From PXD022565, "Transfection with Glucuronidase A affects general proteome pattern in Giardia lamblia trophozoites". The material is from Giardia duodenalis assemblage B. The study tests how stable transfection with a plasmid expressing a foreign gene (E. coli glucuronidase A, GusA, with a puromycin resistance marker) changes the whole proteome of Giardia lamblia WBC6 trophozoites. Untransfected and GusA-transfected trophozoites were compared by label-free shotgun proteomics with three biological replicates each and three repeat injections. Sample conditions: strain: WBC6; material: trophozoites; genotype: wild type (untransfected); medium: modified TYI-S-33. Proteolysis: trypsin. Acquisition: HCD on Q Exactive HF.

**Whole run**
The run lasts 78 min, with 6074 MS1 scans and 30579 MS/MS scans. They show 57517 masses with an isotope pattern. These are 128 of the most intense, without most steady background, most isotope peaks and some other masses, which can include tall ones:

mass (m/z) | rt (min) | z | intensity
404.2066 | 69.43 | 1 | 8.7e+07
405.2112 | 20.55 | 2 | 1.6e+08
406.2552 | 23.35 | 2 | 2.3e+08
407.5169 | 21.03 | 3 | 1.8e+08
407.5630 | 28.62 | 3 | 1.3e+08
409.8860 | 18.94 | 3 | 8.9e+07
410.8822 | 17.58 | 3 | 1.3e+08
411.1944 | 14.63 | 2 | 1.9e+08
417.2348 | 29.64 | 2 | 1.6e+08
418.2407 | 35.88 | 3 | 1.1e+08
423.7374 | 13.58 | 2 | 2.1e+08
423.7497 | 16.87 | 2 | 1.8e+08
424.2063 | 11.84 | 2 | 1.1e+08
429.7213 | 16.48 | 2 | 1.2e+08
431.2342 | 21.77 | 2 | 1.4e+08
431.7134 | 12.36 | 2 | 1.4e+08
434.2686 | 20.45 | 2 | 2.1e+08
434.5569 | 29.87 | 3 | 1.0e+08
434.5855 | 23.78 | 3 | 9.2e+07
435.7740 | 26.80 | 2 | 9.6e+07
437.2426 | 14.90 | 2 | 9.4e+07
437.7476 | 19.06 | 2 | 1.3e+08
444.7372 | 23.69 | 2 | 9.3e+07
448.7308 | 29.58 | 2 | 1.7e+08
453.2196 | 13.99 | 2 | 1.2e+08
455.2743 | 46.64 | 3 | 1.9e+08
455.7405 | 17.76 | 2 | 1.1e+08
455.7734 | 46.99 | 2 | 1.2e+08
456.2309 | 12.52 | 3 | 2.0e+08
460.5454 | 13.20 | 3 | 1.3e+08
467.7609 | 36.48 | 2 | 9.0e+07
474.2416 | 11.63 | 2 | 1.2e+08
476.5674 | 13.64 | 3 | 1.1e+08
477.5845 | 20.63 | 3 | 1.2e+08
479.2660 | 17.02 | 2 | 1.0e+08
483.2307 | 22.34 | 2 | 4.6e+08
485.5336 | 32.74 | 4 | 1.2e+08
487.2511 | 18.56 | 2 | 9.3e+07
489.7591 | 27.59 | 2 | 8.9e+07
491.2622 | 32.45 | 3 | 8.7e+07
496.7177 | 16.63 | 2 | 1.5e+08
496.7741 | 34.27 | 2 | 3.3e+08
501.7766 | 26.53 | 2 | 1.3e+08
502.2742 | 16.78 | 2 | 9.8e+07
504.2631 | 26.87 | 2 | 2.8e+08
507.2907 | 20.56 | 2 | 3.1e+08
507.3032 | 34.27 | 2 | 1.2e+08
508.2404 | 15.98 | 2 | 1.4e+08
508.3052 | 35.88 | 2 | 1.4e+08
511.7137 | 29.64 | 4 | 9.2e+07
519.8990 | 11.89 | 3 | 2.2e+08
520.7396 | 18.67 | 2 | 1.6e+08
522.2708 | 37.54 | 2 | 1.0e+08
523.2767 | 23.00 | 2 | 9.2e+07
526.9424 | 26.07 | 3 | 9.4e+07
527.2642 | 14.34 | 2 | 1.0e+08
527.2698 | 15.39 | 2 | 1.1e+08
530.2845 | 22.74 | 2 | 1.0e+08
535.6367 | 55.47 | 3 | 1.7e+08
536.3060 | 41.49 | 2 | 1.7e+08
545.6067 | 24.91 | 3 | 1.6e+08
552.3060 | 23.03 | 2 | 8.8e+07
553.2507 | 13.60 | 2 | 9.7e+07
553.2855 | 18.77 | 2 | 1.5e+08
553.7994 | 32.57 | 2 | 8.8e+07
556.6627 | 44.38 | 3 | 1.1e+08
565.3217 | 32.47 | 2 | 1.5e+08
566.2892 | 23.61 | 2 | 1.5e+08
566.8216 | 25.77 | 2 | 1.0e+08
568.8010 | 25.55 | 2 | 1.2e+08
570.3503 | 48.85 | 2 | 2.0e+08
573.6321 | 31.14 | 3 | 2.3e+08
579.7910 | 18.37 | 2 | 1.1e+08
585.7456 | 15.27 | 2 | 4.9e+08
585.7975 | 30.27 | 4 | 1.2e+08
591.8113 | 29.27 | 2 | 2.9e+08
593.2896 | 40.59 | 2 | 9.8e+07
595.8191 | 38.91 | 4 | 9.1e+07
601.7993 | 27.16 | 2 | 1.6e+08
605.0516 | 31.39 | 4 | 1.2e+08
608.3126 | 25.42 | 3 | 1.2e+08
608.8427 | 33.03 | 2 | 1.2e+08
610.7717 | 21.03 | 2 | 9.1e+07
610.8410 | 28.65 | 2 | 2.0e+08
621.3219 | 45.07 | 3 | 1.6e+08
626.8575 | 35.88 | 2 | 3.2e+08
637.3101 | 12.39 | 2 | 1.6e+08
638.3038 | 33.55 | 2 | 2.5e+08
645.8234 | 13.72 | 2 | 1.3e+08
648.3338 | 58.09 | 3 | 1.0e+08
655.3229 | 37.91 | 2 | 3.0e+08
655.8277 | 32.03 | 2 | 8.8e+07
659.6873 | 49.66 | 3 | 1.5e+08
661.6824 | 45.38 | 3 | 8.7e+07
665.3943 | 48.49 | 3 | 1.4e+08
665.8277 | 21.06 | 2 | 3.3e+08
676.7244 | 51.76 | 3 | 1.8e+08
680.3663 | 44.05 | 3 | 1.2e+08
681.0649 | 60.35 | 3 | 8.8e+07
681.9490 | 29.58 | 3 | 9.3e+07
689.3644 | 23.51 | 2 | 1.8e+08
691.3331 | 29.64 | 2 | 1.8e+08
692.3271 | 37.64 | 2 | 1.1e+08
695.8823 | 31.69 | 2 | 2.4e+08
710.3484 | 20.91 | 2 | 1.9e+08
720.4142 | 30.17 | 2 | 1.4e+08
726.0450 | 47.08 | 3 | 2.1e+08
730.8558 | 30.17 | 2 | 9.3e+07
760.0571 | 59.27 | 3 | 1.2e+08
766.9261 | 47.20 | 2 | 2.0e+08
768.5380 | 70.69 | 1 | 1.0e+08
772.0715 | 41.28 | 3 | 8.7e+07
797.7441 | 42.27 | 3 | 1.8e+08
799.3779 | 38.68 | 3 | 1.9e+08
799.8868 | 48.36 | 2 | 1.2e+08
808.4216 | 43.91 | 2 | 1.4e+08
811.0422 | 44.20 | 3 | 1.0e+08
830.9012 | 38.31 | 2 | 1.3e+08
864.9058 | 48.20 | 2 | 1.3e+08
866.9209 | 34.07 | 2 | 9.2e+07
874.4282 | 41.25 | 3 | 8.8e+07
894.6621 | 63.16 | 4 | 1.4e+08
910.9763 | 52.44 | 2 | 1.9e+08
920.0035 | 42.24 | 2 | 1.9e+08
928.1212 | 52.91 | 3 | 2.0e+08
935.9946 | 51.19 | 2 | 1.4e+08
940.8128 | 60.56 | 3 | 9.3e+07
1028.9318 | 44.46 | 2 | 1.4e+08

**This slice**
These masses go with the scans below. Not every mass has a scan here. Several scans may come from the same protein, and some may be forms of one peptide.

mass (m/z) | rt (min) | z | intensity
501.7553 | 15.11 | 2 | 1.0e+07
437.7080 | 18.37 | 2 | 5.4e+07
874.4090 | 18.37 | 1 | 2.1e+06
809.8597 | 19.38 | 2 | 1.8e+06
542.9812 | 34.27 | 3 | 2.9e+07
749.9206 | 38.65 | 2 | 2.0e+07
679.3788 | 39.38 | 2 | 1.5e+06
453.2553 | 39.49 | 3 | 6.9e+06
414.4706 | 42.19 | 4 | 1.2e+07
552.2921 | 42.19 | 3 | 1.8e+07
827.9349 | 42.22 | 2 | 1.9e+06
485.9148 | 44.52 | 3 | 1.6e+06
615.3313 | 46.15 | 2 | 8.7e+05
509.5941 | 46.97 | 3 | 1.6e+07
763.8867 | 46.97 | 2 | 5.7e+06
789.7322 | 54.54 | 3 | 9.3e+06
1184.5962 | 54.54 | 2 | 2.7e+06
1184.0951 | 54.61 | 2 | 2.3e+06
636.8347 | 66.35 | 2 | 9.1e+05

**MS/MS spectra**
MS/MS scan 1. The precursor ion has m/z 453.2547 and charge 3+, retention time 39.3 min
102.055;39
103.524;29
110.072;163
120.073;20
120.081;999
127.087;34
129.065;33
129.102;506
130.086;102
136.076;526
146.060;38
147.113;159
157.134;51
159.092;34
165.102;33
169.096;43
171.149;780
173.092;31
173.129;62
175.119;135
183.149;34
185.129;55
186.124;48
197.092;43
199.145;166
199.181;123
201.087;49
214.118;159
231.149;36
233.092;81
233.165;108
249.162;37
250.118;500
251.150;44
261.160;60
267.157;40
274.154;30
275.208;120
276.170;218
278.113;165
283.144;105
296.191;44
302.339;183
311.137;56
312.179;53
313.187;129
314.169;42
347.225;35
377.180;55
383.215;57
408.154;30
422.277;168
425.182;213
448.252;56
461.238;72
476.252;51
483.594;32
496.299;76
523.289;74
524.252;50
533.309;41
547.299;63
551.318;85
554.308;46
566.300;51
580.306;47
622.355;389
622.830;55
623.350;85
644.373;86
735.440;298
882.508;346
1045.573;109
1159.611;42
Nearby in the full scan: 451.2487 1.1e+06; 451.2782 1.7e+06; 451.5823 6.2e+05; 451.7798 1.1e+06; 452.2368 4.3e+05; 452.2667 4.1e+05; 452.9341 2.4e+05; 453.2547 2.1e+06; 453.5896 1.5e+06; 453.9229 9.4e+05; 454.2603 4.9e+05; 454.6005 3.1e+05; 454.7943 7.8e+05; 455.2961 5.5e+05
Fragment assignments: immonium F at 120.081, a2 at 171.149, immonium Y at 136.076, y1-H2O at 129.102, int(NY-CO) at 250.118, y5 at 622.355, y7 at 882.508, y6 at 735.440, int(FK) at 276.170, int(NYF) at 425.182, y3 at 422.277, b2 at 199.145, int(NY) at 278.113, y1 at 147.113, int(VN) at 214.118, b3 at 313.187, y2 at 275.208, y8 at 1045.573, int(FI-CO) at 233.165, int(YF-CO) at 283.144, y1-NH3 at 130.086, y4 at 551.318, y8^2 at 523.289, int(FIAE) at 461.238, int(FI) at 261.160, a4 at 448.252, int(YF) at 311.137, int(VNY) at 377.180, int(IA) at 185.129, b4 at 476.252, int(IA-CO) at 157.134, int(VNYF) at 524.252, int(AE) at 201.087, int(VN-CO) at 186.124, y9^2 at 580.306, int(IAE) at 314.169, y9 at 1159.611, y4-H2O at 533.309, y4-H2O^2 at 267.157, immonium E at 102.055, int(AE-CO) at 173.092
Best hit: VVNYFIAEFKK
Confidence in the match: 0.99
Source protein: Cytosolic HSP70 (QR46_4664, A0A132NNL3)

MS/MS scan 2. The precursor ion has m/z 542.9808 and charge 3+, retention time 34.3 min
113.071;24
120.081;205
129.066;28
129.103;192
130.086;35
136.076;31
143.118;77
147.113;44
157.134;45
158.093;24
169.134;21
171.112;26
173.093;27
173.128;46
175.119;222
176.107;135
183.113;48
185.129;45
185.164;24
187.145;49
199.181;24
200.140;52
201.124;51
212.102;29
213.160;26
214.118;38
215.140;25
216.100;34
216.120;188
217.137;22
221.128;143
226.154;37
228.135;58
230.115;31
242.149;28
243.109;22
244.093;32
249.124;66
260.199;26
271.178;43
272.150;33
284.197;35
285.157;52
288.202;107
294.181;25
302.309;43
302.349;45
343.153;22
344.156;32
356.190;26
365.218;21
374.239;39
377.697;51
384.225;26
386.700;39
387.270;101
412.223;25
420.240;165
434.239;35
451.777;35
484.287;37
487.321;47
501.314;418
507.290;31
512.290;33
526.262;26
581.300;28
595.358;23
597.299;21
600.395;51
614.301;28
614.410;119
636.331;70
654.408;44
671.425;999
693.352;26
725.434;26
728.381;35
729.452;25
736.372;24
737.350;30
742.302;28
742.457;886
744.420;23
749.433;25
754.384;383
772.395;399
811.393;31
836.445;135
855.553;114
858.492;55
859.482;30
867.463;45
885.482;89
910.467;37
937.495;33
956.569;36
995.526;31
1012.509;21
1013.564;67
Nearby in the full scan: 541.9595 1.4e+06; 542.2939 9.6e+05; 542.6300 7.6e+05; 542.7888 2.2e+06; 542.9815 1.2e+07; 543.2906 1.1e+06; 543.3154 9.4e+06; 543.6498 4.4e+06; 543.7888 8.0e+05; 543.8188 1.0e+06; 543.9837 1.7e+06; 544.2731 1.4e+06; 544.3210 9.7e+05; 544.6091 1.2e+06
Fragment assignments: y6 at 671.425, y7 at 742.457, y4 at 501.314, b8 at 772.395, b8-H2O at 754.384, y1 at 175.119, y5 at 614.410, y8 at 855.553, y2 at 288.202, y3 at 387.270, b9 at 885.482, int(GL-CO) at 143.118, int(LN) at 228.135, int(GLN) at 285.157, b2 at 200.140, b8-H2O^2 at 377.697, int(TI-CO) at 187.145, b2-NH3 at 183.113, int(IA-CO) at 157.134, b9-H2O at 867.463, int(IA) at 185.129, y2-NH3 at 271.178, b8^2 at 386.700, int(NV) at 214.118, y4-NH3 at 484.287, b9-H2O^2 at 434.239, b5^2 at 272.150, int(TQN) at 344.156, b11-H2O at 995.526, int(TQ) at 230.115, int(TQ-H2O) at 212.102, int(IAG) at 242.149, int(AG) at 129.066, int(AT) at 173.093, int(AGLN) at 356.190, int(VL) at 213.160, int(GLNV) at 384.225, int(GL) at 171.112, y7-NH3 at 725.434, b5-NH3 at 526.262, b4-NH3 at 412.223, int(TI) at 215.140, y1-NH3 at 158.093, int(VL-CO) at 185.164, int(QN) at 243.109, b6-NH3 at 597.299
Best hit: KATQNAGTIAGLNVLR
Confidence in the match: 0.99
Source protein: Cytosolic HSP70 (QR46_4664, A0A132NNL3)

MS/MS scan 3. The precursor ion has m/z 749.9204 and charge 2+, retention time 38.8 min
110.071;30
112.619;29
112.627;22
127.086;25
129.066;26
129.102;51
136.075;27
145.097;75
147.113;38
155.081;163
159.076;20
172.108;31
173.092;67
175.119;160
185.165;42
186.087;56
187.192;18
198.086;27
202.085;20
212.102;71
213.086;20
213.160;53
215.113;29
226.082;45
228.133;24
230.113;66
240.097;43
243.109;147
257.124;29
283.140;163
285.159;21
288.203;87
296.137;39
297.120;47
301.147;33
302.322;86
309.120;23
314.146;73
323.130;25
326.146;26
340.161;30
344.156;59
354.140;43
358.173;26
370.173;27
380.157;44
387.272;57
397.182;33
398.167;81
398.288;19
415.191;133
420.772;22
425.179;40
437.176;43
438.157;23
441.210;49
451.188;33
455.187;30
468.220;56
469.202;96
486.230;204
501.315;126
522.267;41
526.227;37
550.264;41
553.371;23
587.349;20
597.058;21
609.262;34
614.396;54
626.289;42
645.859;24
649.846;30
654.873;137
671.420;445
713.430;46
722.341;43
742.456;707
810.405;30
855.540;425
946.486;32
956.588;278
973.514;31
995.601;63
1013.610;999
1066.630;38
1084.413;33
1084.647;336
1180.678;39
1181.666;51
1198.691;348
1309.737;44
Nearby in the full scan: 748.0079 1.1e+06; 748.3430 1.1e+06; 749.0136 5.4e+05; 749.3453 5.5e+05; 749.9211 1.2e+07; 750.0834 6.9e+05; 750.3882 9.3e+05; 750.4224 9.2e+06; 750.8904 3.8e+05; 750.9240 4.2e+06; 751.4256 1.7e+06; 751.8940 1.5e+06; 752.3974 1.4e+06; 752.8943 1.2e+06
Compared with scan 2, the neutral mass is about 128.09 Da lighter. Recurring here: scan 2's y1, y2, y3, y4, y5, y6, y7 and y8.
Fragment assignments: y10 at 1013.610, y7 at 742.456, y6 at 671.420, y8 at 855.540, y12 at 1198.691, y11 at 1084.647, y9 at 956.588, b5 at 486.230, b3-H2O at 283.140, b2-H2O at 155.081, y1 at 175.119, int(QN) at 243.109, y13-H2O^2 at 654.873, b4 at 415.191, y4 at 501.315, b5-NH3 at 469.202, y2 at 288.203, b4-NH3 at 398.167, a2 at 145.097, int(QNA) at 314.146, int(TQ-H2O) at 212.102, b2 at 173.092, int(TQ) at 230.113, y10-H2O at 995.601, int(TQN) at 344.156, y3 at 387.272, int(NA) at 186.087, b5-H2O at 468.220, y5 at 614.396, int(VL) at 213.160, y12-NH3 at 1181.666, int(VL-CO) at 185.165, b7-H2O at 626.289, y12-H2O at 1180.678, y11-H2O at 1066.630, b6-NH3 at 526.227, b3 at 301.147, b4-H2O at 397.182, b9-H2O at 810.405, int(QN-CO) at 215.113, int(TQN-H2O) at 326.146, int(AG) at 129.066, int(LN) at 228.133, int(GT) at 159.076
Best hit: ATQNAGTIAGLNVLR
Confidence in the match: 0.99
Source protein: Cytosolic HSP70 (QR46_4664, A0A132NNL3)

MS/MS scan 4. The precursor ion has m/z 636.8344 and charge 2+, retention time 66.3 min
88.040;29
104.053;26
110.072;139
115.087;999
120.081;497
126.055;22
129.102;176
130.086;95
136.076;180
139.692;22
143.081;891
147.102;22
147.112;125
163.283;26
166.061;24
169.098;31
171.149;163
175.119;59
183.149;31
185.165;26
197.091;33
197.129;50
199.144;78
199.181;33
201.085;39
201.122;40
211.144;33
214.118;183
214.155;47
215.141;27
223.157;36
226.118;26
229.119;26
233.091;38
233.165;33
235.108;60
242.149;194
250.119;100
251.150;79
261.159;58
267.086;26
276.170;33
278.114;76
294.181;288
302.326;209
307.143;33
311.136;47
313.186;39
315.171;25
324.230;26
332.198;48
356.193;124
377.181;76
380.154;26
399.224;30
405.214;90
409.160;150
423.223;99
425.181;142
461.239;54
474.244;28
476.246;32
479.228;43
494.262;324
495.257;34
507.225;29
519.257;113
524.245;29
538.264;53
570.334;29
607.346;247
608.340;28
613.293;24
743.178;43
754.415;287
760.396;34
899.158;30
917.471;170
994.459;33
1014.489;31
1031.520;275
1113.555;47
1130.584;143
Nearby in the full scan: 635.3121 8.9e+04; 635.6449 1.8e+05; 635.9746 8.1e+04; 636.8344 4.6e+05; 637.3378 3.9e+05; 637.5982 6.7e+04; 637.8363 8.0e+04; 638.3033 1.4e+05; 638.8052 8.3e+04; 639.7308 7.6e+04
Fragment assignments: a1 at 115.087, b1 at 143.081, immonium F at 120.081, y4 at 494.262, y2 at 294.181, y6 at 754.415, y8 at 1031.520, y5 at 607.346, b2 at 242.149, int(VN) at 214.118, immonium Y at 136.076, y1-H2O at 129.102, y7 at 917.471, y9 at 1130.584, int(NYF) at 425.181, y1 at 147.112, b3 at 356.193, b4 at 519.257, int(NY-CO) at 250.119, y3 at 423.223, y1-NH3 at 130.086, y3-H2O at 405.214, int(NY) at 278.114, int(VNY) at 377.181, int(FI) at 261.159, int(FIAE) at 461.239, int(NYFI) at 538.264, int(FIA) at 332.198, a2 at 214.155, y9-NH3 at 1113.555, int(AE) at 201.085, int(YFIA) at 495.257, int(FI-CO) at 233.165, y2-H2O at 276.170, y4-H2O at 476.246, y8-NH3 at 1014.489
Best hit: (carb)-VVNYFIAEFK
Confidence in the match: 0.90
Source protein: Cytosolic HSP70 (QR46_4664, A0A132NNL3)

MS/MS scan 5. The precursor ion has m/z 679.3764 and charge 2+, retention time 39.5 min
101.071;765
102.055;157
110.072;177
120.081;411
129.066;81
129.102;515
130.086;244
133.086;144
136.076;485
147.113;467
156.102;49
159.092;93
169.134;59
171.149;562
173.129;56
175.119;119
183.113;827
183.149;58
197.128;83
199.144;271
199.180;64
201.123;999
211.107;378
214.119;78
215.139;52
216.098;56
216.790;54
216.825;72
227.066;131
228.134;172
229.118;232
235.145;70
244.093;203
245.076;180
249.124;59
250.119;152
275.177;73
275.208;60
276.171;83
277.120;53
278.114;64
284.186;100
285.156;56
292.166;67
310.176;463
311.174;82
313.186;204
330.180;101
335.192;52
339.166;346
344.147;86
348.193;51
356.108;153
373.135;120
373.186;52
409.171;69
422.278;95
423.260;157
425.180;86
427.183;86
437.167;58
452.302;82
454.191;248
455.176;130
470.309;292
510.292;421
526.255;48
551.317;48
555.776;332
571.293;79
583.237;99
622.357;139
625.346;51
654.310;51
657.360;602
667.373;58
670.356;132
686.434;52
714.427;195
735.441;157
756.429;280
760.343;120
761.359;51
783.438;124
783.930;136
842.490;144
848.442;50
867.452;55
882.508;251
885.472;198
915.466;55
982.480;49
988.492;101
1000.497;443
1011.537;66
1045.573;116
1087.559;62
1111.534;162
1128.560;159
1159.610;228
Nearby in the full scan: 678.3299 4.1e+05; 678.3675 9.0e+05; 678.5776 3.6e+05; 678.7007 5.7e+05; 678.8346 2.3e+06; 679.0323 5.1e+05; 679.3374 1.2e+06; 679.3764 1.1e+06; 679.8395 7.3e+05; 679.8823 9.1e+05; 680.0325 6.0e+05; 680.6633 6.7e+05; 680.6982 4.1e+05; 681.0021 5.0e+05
The same neutral mass as scan 1, at another charge and at about the same time. Shared peaks include that scan's y2, y3, y4, y5, y6, y7, y8 and y9.
Fragment assignments: a2 at 171.149, y1-H2O at 129.102, immonium Y at 136.076, y1 at 147.113, immonium F at 120.081, b2 at 199.144, y7 at 882.508, y1-NH3 at 130.086, y9 at 1159.610, b3 at 313.186, y6 at 735.441, immonium E at 102.055, y5 at 622.357, y8 at 1045.573, y3 at 422.278, int(NYF) at 425.180, y2 at 275.208, y4 at 551.317
Best hit: VVNYFIAEFKK
Confidence in the match: 0.99
Source protein: Cytosolic HSP70 (QR46_4664, A0A132NNL3)

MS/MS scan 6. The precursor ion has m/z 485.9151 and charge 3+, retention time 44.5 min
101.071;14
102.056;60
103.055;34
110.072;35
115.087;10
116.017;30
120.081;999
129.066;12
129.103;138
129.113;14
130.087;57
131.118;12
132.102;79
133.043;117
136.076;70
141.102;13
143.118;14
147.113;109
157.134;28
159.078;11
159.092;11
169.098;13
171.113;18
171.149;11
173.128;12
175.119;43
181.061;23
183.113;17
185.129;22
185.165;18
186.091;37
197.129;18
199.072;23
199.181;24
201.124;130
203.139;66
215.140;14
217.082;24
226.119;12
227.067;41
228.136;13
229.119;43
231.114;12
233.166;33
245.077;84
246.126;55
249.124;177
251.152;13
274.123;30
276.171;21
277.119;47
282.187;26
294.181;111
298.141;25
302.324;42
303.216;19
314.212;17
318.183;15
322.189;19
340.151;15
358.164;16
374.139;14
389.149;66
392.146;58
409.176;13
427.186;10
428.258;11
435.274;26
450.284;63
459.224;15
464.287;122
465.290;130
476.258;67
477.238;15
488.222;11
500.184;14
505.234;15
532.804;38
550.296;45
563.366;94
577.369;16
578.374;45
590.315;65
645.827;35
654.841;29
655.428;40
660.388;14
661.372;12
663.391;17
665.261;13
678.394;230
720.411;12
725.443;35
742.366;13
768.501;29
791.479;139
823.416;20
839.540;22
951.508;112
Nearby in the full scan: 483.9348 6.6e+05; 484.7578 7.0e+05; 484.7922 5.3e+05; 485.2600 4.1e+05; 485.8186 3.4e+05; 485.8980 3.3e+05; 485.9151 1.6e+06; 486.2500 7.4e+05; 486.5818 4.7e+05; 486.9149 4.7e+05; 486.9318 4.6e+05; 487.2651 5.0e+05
Fragment assignments: immonium F at 120.081, y5 at 678.394, a2 at 249.124, y6 at 791.479, y1-H2O at 129.103, int(DL-CO) at 201.124, immonium C(cam) at 133.043, y7 at 951.508, y1 at 147.113, y4 at 563.366, int(ED) at 245.077, y7^2 at 476.258, int(DLC(cam)) at 389.149, y9^2 at 590.315, y3 at 450.284, immonium E at 102.056, b3 at 392.146, y1-NH3 at 130.087, int(LC(cam)-CO) at 246.126, b2 at 277.119, int(DL) at 229.119, int(ED-H2O) at 227.067, y8^2 at 532.804, y10-H2O^2 at 645.827, int(LC(cam)) at 274.123, y10^2 at 654.841, y4^2 at 282.187, int(ED-CO) at 217.082, y2 at 303.216, int(EDL) at 358.164, int(EDL-H2O) at 340.151, a4 at 477.238, b4 at 505.234, immonium R at 129.113, y5-H2O at 660.388, b3-H2O at 374.139, b5 at 665.261, y5-NH3 at 661.372
Best hit: FEDLC(cam)IDLFRK
Confidence in the match: 0.99
Source protein: Cytosolic HSP70 (QR46_4664, A0A132NNL3)

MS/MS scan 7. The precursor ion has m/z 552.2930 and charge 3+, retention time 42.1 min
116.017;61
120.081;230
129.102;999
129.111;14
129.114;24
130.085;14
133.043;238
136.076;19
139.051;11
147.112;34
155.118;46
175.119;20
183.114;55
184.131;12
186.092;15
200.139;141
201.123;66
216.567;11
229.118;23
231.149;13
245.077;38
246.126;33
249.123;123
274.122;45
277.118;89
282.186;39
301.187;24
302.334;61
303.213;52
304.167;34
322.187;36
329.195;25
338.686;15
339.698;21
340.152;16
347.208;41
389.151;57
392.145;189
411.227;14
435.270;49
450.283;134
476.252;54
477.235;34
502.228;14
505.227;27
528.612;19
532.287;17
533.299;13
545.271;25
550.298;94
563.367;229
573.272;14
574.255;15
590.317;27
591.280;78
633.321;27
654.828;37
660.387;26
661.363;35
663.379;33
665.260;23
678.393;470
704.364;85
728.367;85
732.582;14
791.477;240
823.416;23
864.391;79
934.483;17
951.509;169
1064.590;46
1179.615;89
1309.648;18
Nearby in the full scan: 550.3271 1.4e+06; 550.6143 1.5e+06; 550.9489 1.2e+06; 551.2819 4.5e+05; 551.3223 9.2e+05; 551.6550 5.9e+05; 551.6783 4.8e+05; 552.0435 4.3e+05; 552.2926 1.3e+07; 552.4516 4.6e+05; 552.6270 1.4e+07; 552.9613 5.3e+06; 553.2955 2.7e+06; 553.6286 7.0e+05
Against scan 6, this peptide measures about 199.13 Da heavier. Shared peaks include scan 6's y3, y4, y4^2, y5, y6, y7, y9^2 and y10^2. Shifted by that mass: scan 6's b2 to 476.252 (b4 here), b3 to 591.280 (b5 here), b4 to 704.364 (b6 here), b5 to 864.391 (b7 here).
Fragment assignments: y1-H2O at 129.102, y5 at 678.393, y6 at 791.477, immonium C(cam) at 133.043, immonium F at 120.081, y4 at 563.367, int(FED) at 392.145, y7 at 951.509, b2 at 200.139, y3 at 450.283, int(FE-CO) at 249.123, int(FE) at 277.118, y9 at 1179.615, b6 at 704.364, y11^2 at 728.367, b7 at 864.391, b5 at 591.280, int(DL-CO) at 201.123, int(DLC(cam)) at 389.151, b2-NH3 at 183.114, b4 at 476.252, y2 at 303.213, y8 at 1064.590, int(LC(cam)) at 274.122, b3 at 347.208, y4^2 at 282.186, int(ED) at 245.077, y10^2 at 654.828, y5-NH3 at 661.363, y1 at 147.112, int(LC(cam)-CO) at 246.126, y9^2 at 590.317, int(FEDL) at 505.227, y5-H2O at 660.387, b3-H2O at 329.195, immonium R at 129.114, int(DL) at 229.118, y5^2 at 339.698, y12^3 at 528.612, int(DLFR) at 532.287, y7-NH3 at 934.483, b5-NH3 at 574.255, b5-H2O at 573.272, y1-NH3 at 130.085
Best hit: AKFEDLC(cam)IDLFRK
Confidence in the match: 0.99
Source protein: Cytosolic HSP70 (QR46_4664, A0A132NNL3)

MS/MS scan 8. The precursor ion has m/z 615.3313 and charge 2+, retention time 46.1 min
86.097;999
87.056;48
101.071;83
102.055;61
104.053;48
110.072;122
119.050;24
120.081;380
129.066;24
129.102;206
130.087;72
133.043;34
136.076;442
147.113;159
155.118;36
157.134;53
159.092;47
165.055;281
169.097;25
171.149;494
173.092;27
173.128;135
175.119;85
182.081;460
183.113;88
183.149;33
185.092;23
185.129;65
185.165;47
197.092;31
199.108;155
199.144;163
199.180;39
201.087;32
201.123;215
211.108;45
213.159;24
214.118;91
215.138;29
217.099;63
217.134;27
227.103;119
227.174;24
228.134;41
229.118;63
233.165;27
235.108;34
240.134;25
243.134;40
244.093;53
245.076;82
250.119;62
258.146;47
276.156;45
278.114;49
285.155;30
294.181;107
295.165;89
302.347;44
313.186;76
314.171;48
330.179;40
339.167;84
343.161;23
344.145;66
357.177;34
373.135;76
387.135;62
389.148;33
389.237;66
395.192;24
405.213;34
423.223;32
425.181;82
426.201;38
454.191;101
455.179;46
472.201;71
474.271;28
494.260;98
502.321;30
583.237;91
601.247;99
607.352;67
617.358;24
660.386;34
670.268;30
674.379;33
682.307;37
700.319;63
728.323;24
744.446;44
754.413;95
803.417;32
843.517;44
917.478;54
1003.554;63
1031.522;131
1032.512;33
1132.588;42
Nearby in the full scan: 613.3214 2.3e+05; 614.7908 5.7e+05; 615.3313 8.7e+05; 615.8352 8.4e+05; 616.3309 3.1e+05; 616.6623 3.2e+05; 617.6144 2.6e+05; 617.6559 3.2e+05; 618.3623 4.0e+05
Against scan 4, this peptide measures about 43.01 Da lighter. Shared peaks include scan 4's y1, y2, y3, y4, y5, y6, y7 and y8. Shifted by that mass: that scan's b2 to 199.144, b3 to 313.186.
Fragment assignments: immonium L/I at 86.097, a2 at 171.149, immonium Y at 136.076, immonium F at 120.081, y1-H2O at 129.102, b2 at 199.144, y1 at 147.113, y8 at 1031.522, y2 at 294.181, y4 at 494.260, y6 at 754.413, int(NYF) at 425.181, b3 at 313.186, y1-NH3 at 130.087, y5 at 607.352, immonium E at 102.055, y7 at 917.478, immonium N at 87.056, int(IAE) at 314.171, y3-H2O at 405.213, y3 at 423.223
Best hit: VVNYFIAEFK
Confidence in the match: 0.99
Source protein: Cytosolic HSP70 (QR46_4664, A0A132NNL3)

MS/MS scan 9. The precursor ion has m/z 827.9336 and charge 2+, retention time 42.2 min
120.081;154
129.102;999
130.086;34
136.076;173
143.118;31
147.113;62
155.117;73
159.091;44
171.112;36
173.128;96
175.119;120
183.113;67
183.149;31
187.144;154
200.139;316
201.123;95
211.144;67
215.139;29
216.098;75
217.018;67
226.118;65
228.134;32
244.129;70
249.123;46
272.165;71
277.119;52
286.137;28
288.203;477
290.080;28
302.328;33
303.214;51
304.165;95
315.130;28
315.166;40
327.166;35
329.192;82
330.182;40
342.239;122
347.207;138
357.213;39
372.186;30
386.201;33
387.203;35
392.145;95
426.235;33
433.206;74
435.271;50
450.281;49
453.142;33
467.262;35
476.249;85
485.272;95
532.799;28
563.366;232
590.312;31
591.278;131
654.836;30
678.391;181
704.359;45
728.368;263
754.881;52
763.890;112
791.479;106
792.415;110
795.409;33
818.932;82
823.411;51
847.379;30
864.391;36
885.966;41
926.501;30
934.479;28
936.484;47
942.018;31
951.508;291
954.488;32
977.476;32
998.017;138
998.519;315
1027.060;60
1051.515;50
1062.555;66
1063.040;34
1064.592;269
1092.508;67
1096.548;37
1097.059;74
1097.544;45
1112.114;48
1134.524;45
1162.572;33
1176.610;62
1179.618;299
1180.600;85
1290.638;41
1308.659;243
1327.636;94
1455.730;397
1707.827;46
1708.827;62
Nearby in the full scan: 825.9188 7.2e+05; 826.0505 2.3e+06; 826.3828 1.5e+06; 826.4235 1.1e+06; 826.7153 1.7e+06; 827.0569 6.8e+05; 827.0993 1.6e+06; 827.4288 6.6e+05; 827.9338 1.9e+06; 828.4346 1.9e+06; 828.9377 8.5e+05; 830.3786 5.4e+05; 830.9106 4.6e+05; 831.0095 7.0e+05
Same neutral mass as scan 7, in a different charge state and at about the same time. The peaks in common include that scan's y5, y6, y7, y8, y9, y9^2, y10^2 and y11^2.
Fragment assignments: y1-H2O at 129.102, y11 at 1455.730, b2 at 200.139, y9 at 1179.618, y7 at 951.508, y8 at 1064.592, y11^2 at 728.368, y10 at 1308.659, y4 at 563.366, y5 at 678.391, immonium F at 120.081, b3 at 347.207, b5 at 591.278, y12^2 at 792.415, y6 at 791.479, int(FED) at 392.145, b4 at 476.249, precursor-H2O^2 at 818.932, b9 at 1092.508, b2-NH3 at 183.113, y1 at 147.113, int(FE) at 277.119, b12^2 at 754.881, y2 at 303.214, y3 at 450.281, int(FE-CO) at 249.123, b6 at 704.359, b3-NH3 at 330.182, b7 at 864.391, int(LC(cam)I) at 387.203, y1-NH3 at 130.086, b8 at 977.476, y9^2 at 590.312, y10^2 at 654.836, y7-NH3 at 934.479, y8^2 at 532.799
Best hit: AKFEDLC(cam)IDLFRK
Confidence in the match: 0.99
Source protein: Cytosolic HSP70 (QR46_4664, A0A132NNL3)

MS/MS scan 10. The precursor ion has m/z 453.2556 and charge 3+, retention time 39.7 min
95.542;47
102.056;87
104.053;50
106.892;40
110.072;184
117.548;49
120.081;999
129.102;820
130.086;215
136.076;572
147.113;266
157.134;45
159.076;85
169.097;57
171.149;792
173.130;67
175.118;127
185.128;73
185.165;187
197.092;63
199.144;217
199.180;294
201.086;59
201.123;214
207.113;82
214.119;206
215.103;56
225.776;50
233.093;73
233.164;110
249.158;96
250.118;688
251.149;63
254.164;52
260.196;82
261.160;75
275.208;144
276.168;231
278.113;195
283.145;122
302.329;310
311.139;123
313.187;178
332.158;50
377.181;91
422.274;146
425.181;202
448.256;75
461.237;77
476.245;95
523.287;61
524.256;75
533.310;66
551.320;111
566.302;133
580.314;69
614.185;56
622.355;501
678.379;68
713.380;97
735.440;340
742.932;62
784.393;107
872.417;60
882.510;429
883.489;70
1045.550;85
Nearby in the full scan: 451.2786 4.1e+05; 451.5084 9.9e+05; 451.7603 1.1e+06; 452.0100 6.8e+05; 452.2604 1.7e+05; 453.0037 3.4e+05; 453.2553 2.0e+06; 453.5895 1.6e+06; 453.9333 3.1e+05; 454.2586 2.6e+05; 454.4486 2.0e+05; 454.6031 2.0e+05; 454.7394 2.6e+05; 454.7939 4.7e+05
Same precursor as scan 1 and at about the same time. Recurring here: scan 1's y2, y3, y4, y5, y6, y7, y8^2 and y9^2.
Fragment assignments: immonium F at 120.081, y1-H2O at 129.102, a2 at 171.149, int(NY-CO) at 250.118, immonium Y at 136.076, y5 at 622.355, y7 at 882.510, y6 at 735.440, y1 at 147.113, b2 at 199.144, y1-NH3 at 130.086, int(VN) at 214.119, int(NYF) at 425.181, int(NY) at 278.113, b3 at 313.187, y3 at 422.274, y2 at 275.208, int(YF) at 311.139, int(YF-CO) at 283.145, y4 at 551.320, int(FI-CO) at 233.164, b4 at 476.245, int(VNY) at 377.181, immonium E at 102.056, int(FIAE) at 461.237, int(FI) at 261.160, a4 at 448.256, int(IA) at 185.128, y9^2 at 580.314, y4-H2O at 533.310, y8^2 at 523.287, int(AE) at 201.086, int(IA-CO) at 157.134
Best hit: VVNYFIAEFKK
Confidence in the match: 0.99
Source protein: Cytosolic HSP70 (QR46_4664, A0A132NNL3)

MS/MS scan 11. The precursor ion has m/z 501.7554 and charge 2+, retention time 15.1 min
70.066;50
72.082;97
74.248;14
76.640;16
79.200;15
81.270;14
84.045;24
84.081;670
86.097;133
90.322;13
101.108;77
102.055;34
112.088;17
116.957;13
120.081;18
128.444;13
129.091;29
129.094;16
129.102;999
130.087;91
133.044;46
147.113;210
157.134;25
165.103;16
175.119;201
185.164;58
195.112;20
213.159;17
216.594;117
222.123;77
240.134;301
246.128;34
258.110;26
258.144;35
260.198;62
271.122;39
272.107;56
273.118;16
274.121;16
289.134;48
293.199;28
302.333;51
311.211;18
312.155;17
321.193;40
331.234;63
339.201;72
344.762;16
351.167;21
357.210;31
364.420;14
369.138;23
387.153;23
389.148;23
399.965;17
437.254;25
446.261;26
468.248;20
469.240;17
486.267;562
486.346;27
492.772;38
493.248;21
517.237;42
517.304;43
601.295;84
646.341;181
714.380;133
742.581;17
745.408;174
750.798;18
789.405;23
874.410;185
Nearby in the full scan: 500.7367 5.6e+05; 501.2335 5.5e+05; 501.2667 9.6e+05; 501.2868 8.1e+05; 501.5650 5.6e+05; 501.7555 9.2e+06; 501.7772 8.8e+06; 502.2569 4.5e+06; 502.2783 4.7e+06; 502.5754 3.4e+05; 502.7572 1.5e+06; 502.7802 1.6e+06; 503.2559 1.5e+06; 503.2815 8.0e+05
Fragment assignments: immonium K-NH3 at 84.081, y4 at 486.267, y1 at 175.119, y7 at 874.410, immonium L/I at 86.097, y6 at 714.380, immonium V at 72.082, y5 at 601.295, a1 at 101.108, b2-NH3 at 272.107, immonium P at 70.066, b2 at 289.134, immonium C(cam) at 133.044, b2-H2O at 271.122, int(C(cam)LD) at 389.148, precursor-NH3^2 at 493.248, immonium R-NH3 at 112.088, y4-NH3 at 469.240, int(DPV) at 312.155, y2-NH3 at 273.118
Best hit: KC(cam)LDPVDR
Confidence in the match: 0.99
Source protein: Cytosolic HSP70 (QR46_4664, A0A132NNL3)
Apparently also in the isolation window: EKVEADALK [z=2] - y1 at 147.113, b2 at 258.144, y2 at 260.198, y3 at 331.234, y4 at 446.261, y6 at 646.341, y7 at 745.408

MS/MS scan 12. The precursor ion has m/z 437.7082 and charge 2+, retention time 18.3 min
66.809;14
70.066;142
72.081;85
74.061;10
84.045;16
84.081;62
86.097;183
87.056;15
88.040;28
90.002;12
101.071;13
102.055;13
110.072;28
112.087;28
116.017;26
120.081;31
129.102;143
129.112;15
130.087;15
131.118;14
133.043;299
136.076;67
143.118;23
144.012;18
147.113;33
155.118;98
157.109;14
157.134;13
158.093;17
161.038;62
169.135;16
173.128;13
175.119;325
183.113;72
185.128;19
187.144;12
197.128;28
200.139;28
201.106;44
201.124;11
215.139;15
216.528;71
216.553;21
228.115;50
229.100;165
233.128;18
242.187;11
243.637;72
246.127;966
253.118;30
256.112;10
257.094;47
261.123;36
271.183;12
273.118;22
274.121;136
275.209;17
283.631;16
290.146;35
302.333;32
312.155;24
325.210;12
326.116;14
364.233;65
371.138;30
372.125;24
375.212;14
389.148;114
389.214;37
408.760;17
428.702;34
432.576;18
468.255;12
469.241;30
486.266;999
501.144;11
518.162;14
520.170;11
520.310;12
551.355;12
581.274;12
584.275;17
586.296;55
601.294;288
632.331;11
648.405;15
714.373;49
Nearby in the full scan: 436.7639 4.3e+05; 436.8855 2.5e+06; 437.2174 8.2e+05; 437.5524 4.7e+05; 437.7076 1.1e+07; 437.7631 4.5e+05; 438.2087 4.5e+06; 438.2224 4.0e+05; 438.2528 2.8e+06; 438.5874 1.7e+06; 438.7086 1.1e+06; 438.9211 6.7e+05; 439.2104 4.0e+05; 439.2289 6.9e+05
Compared with scan 11, this peptide measures about 128.09 Da lighter. Shared peaks include that scan's y1, y4, y5 and y6.
Fragment assignments: y4 at 486.266, a2 at 246.127, y1 at 175.119, a1 at 133.043, y5 at 601.294, immonium L/I at 86.097, immonium P at 70.066, b2 at 274.121, b3 at 389.148, immonium V at 72.081, y4^2 at 243.637, y6 at 714.373, y3 at 389.214, y2 at 290.146, precursor-H2O^2 at 428.702, b3-H2O at 371.138, y4-NH3 at 469.241, immonium D at 88.040, immonium R-NH3 at 112.087, int(PV) at 197.128, int(DPV) at 312.155, y2-NH3 at 273.118, y1-NH3 at 158.093, int(PV-CO) at 169.135, immonium R at 129.112, y1-H2O at 157.109, y4-H2O at 468.255, b2-H2O at 256.112
Best hit: C(cam)LDPVDR
Confidence in the match: 0.99
Source protein: Cytosolic HSP70 (QR46_4664, A0A132NNL3)

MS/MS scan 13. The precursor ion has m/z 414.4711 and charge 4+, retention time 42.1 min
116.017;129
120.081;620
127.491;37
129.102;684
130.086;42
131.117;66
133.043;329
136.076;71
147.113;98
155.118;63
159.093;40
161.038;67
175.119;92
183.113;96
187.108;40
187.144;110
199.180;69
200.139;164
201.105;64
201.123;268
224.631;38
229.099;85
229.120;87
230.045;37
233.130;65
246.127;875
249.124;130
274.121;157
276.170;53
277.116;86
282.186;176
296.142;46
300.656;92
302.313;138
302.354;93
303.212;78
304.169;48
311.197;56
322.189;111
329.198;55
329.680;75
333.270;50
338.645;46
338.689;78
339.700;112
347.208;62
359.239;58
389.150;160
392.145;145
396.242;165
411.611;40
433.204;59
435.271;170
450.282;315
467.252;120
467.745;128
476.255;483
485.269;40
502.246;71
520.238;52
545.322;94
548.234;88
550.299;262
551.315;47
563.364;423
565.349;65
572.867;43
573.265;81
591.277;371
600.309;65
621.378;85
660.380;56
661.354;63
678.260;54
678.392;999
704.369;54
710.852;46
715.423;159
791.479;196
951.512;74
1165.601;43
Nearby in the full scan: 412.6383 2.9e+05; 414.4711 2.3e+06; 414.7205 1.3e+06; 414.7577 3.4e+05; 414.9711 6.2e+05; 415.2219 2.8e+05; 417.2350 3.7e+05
Same neutral mass as scan 7, at another charge and at about the same time. The peaks in common include that scan's y2, y3, y4, y4^2, y5, y5^2, y6 and y7.
Fragment assignments: y5 at 678.392, int(LC(cam)-CO) at 246.127, y1-H2O at 129.102, immonium F at 120.081, b4 at 476.255, y4 at 563.364, b5 at 591.277, immonium C(cam) at 133.043, y3 at 450.282, int(DL-CO) at 201.123, y6 at 791.479, y4^2 at 282.186, y6^2 at 396.242, b2 at 200.139, int(DLC(cam)) at 389.150, int(LC(cam)) at 274.121, int(FED) at 392.145, int(FE-CO) at 249.124, y7-NH3^2 at 467.745, y7-H2O^2 at 467.252, y5^2 at 339.700, y1 at 147.113, b2-NH3 at 183.113, int(DL) at 229.120, int(FE) at 277.116, b5-H2O at 573.265, y2 at 303.212, y7 at 951.512, b3 at 347.208, y5-H2O at 660.380, b3-H2O at 329.198, int(KF) at 276.170, int(KFED) at 520.238, b5^2 at 296.142, y1-NH3 at 130.086
Best hit: AKFEDLC(cam)IDLFRK
Confidence in the match: 0.99
Source protein: Cytosolic HSP70 (QR46_4664, A0A132NNL3)

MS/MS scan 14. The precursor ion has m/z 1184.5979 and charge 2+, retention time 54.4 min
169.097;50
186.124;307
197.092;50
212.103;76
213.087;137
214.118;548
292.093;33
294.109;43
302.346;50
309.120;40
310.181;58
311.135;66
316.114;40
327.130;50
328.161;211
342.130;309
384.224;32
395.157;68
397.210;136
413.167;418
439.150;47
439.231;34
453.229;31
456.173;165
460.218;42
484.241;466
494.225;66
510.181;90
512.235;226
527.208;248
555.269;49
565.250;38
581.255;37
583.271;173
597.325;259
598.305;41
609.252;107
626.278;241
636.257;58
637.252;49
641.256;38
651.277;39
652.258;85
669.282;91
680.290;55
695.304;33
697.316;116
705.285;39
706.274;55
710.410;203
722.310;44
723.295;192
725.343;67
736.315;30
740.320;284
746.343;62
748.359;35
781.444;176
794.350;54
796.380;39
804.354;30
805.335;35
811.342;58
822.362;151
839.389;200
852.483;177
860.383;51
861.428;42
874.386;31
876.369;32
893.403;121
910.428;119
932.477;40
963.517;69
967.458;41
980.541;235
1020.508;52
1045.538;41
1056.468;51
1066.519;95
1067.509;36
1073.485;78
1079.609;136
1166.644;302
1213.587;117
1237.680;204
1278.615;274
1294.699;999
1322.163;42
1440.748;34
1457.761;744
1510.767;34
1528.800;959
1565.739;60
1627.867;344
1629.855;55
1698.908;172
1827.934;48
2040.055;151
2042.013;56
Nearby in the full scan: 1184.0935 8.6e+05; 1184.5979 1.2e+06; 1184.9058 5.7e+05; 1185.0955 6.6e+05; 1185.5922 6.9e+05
Fragment assignments: y13 at 1294.699, y15 at 1528.800, y14 at 1457.761, b2 at 214.118, y4 at 484.241, int(PDEA) at 413.167, y16 at 1627.867, int(PDE) at 342.130, a2 at 186.124, y11 at 1166.644, b7 at 740.320, y5 at 597.325, y9 at 980.541, int(PDEAV) at 512.235, b3 at 328.161, y12 at 1237.680, y6 at 710.410, b8 at 839.389, b7-NH3 at 723.295, y8 at 852.483, y7 at 781.444, int(PDEAVA) at 583.271, y17 at 1698.908, int(NPDE) at 456.173, b8-NH3 at 822.362, int(PD) at 213.087, y10 at 1079.609, y3 at 397.210, b9-NH3 at 893.403, b9 at 910.428, b6 at 669.282, b6-NH3 at 652.258, b10 at 1073.485, int(NP) at 212.103, y9-NH3 at 963.517, b3-NH3 at 311.135, b10-NH3 at 1056.468, b2-NH3 at 197.092, int(NPD) at 327.130, y18 at 1827.934, b7-H2O at 722.310, int(DEA) at 316.114, b6-H2O at 651.277, y14-NH3 at 1440.748, int(QAAL) at 384.224
Best hit: NVNPDEAVAYGASVQAALLSSYK at M+1
Confidence in the match: 0.99
Source protein: Cytosolic HSP70 (QR46_4664, A0A132NNL3)

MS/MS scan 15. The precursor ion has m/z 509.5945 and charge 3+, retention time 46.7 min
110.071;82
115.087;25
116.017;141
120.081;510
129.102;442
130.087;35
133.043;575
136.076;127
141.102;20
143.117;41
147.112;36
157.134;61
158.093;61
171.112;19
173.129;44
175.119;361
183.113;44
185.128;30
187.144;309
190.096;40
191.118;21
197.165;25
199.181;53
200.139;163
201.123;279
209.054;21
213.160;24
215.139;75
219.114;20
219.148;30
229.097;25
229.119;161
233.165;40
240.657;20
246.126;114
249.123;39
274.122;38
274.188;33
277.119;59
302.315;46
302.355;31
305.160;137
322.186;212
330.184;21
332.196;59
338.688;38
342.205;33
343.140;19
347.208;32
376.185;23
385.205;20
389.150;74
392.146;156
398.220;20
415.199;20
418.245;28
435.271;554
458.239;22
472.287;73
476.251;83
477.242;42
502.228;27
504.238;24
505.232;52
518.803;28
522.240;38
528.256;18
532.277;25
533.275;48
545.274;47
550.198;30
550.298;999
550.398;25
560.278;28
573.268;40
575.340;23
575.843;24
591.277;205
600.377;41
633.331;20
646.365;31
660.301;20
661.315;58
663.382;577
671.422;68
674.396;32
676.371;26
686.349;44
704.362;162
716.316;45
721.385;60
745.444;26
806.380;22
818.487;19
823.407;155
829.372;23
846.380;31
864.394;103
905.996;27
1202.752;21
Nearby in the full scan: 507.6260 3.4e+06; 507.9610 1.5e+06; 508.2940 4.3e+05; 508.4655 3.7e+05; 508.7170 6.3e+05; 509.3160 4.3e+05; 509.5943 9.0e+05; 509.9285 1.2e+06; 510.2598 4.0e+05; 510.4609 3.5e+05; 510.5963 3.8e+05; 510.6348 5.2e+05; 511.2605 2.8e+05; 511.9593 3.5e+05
Relative to scan 9, this peptide measures about 128.09 Da lighter. The peaks in common include that scan's b2, b3, b4, b5, b6 and b7. Moved by the same mass: that scan's y2 to 175.119 (y1 here), y3 to 322.186 (y2 here), y4 to 435.271 (y3 here), y5 to 550.298 (y4 here), y6 to 663.382 (y5 here).
Fragment assignments: y4 at 550.298, y5 at 663.382, immonium C(cam) at 133.043, y3 at 435.271, immonium F at 120.081, y1 at 175.119, int(DL-CO) at 201.123, y2 at 322.186, b5 at 591.277, b2 at 200.139, b6 at 704.362, int(DL) at 229.119, int(FED) at 392.146, y6 at 823.407, y2-NH3 at 305.160, int(LC(cam)-CO) at 246.126, b7 at 864.394, b4 at 476.251, int(DLC(cam)) at 389.150, y1-NH3 at 158.093, int(FE) at 277.119, y5^2 at 332.196, int(FEDL) at 505.232, y4-NH3 at 533.275, b2-NH3 at 183.113, b6-H2O at 686.349, b5-H2O at 573.268, int(FE-CO) at 249.123, int(LC(cam)) at 274.122, int(IDL) at 342.205, b3 at 347.208, b7-H2O at 846.380, y3-NH3 at 418.245, int(DLF) at 376.185, y6-NH3 at 806.380, b4-H2O at 458.239, b3-NH3 at 330.184
Best hit: AKFEDLC(cam)IDLFR
Confidence in the match: 0.98
Source protein: Cytosolic HSP70 (QR46_4664, A0A132NNL3)

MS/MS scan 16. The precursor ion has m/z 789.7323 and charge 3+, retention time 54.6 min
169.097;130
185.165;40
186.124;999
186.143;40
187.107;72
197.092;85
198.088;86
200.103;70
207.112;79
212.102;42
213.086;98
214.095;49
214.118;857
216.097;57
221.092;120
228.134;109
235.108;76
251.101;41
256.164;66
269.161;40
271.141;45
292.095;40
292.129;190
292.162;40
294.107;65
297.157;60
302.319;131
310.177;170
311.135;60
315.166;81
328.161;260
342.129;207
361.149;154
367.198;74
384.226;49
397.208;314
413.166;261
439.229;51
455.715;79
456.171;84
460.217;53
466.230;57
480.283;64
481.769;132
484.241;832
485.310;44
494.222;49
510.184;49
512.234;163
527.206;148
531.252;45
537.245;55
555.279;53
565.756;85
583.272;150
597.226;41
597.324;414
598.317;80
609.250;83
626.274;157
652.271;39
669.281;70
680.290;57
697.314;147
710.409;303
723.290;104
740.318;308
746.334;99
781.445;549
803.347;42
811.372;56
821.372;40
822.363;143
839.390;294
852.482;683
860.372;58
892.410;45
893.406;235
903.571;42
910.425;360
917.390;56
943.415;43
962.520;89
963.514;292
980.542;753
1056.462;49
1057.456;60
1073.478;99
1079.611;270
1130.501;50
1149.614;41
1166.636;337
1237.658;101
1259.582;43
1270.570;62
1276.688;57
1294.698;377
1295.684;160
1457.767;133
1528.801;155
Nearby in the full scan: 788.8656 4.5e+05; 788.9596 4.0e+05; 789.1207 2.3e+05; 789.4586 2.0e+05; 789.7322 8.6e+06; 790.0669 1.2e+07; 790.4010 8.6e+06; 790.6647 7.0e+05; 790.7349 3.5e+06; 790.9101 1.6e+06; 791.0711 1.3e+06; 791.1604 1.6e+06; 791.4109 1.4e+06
Fragment assignments: a2 at 186.124, b2 at 214.118, y4 at 484.241, y9 at 980.542, y8 at 852.482, y7 at 781.445, y5 at 597.324, y13 at 1294.698, b9 at 910.425, y11 at 1166.636, y3 at 397.208, b7 at 740.318, y6 at 710.409, b8 at 839.390, y9-NH3 at 963.514, y10 at 1079.611, int(PDEA) at 413.166, b3 at 328.161, b9-NH3 at 893.406, int(PDE) at 342.129, int(AYG) at 292.129, y2 at 310.177, int(PDEAV) at 512.234, y15 at 1528.801, int(PDEAVA) at 583.272, b8-NH3 at 822.363, y14 at 1457.767, y9-H2O^2 at 481.769, int(SV-H2O) at 169.097, int(YG) at 221.092, int(VQ) at 228.134, b7-NH3 at 723.290, b10 at 1073.478, int(PD) at 213.086, y9-H2O at 962.520, int(GAS-H2O) at 198.088, b2-NH3 at 197.092, int(NPDE) at 456.171, int(SVQ) at 315.166, int(AY-CO) at 207.112, int(AY) at 235.108, int(SV) at 187.107, int(QA) at 200.103, b6 at 669.281, int(AAL) at 256.164, b13-H2O at 1270.570, b3-NH3 at 311.135, int(SVQ-H2O) at 297.157, b10-NH3 13C at 1057.456, y4-H2O at 466.230, y13-H2O at 1276.688, int(GAS) at 216.097, b11 at 1130.501, b10-NH3 at 1056.462, int(QAAL) at 384.226, int(QAA) at 271.141, b9-H2O at 892.410, int(NP) at 212.102, y11-NH3 at 1149.614, int(SY) at 251.101, b8-H2O at 821.372
Best hit: NVNPDEAVAYGASVQAALLSSYK
Confidence in the match: 0.99
Source protein: Cytosolic HSP70 (QR46_4664, A0A132NNL3)

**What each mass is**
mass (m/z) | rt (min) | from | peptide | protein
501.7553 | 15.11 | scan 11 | KC(cam)LDPVDR | Cytosolic HSP70 (A0A132NNL3)
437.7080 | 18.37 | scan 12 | C(cam)LDPVDR | Cytosolic HSP70 (A0A132NNL3)
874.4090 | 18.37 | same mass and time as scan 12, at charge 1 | C(cam)LDPVDR | Cytosolic HSP70 (A0A132NNL3)
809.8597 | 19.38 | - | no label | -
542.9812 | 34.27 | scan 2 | KATQNAGTIAGLNVLR | Cytosolic HSP70 (A0A132NNL3)
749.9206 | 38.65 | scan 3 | ATQNAGTIAGLNVLR | Cytosolic HSP70 (A0A132NNL3)
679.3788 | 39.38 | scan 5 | VVNYFIAEFKK | Cytosolic HSP70 (A0A132NNL3)
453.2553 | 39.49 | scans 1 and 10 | VVNYFIAEFKK | Cytosolic HSP70 (A0A132NNL3)
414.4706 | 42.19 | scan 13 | AKFEDLC(cam)IDLFRK | Cytosolic HSP70 (A0A132NNL3)
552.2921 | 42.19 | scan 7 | AKFEDLC(cam)IDLFRK | Cytosolic HSP70 (A0A132NNL3)
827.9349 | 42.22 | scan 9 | AKFEDLC(cam)IDLFRK | Cytosolic HSP70 (A0A132NNL3)
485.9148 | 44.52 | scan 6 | FEDLC(cam)IDLFRK | Cytosolic HSP70 (A0A132NNL3)
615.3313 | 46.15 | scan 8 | VVNYFIAEFK | Cytosolic HSP70 (A0A132NNL3)
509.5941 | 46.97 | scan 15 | AKFEDLC(cam)IDLFR | Cytosolic HSP70 (A0A132NNL3)
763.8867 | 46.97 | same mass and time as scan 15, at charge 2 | AKFEDLC(cam)IDLFR | Cytosolic HSP70 (A0A132NNL3)
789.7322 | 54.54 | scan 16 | NVNPDEAVAYGASVQAALLSSYK | Cytosolic HSP70 (A0A132NNL3)
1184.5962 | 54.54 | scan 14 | NVNPDEAVAYGASVQAALLSSYK at M+1 | Cytosolic HSP70 (A0A132NNL3)
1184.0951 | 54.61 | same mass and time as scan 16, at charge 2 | NVNPDEAVAYGASVQAALLSSYK | Cytosolic HSP70 (A0A132NNL3)
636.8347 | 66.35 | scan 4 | (carb)-VVNYFIAEFK | Cytosolic HSP70 (A0A132NNL3)

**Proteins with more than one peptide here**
- Scans 1, 2, 3, 4, 5, 6, 7, 8, 9, 10, 11, 12, 13, 14, 15 and 16: 10 peptides of Cytosolic HSP70 (QR46_4664, A0A132NNL3). These scans cover residues 178-193, 262-272, 325-344 and 387-409 of its 685 residues.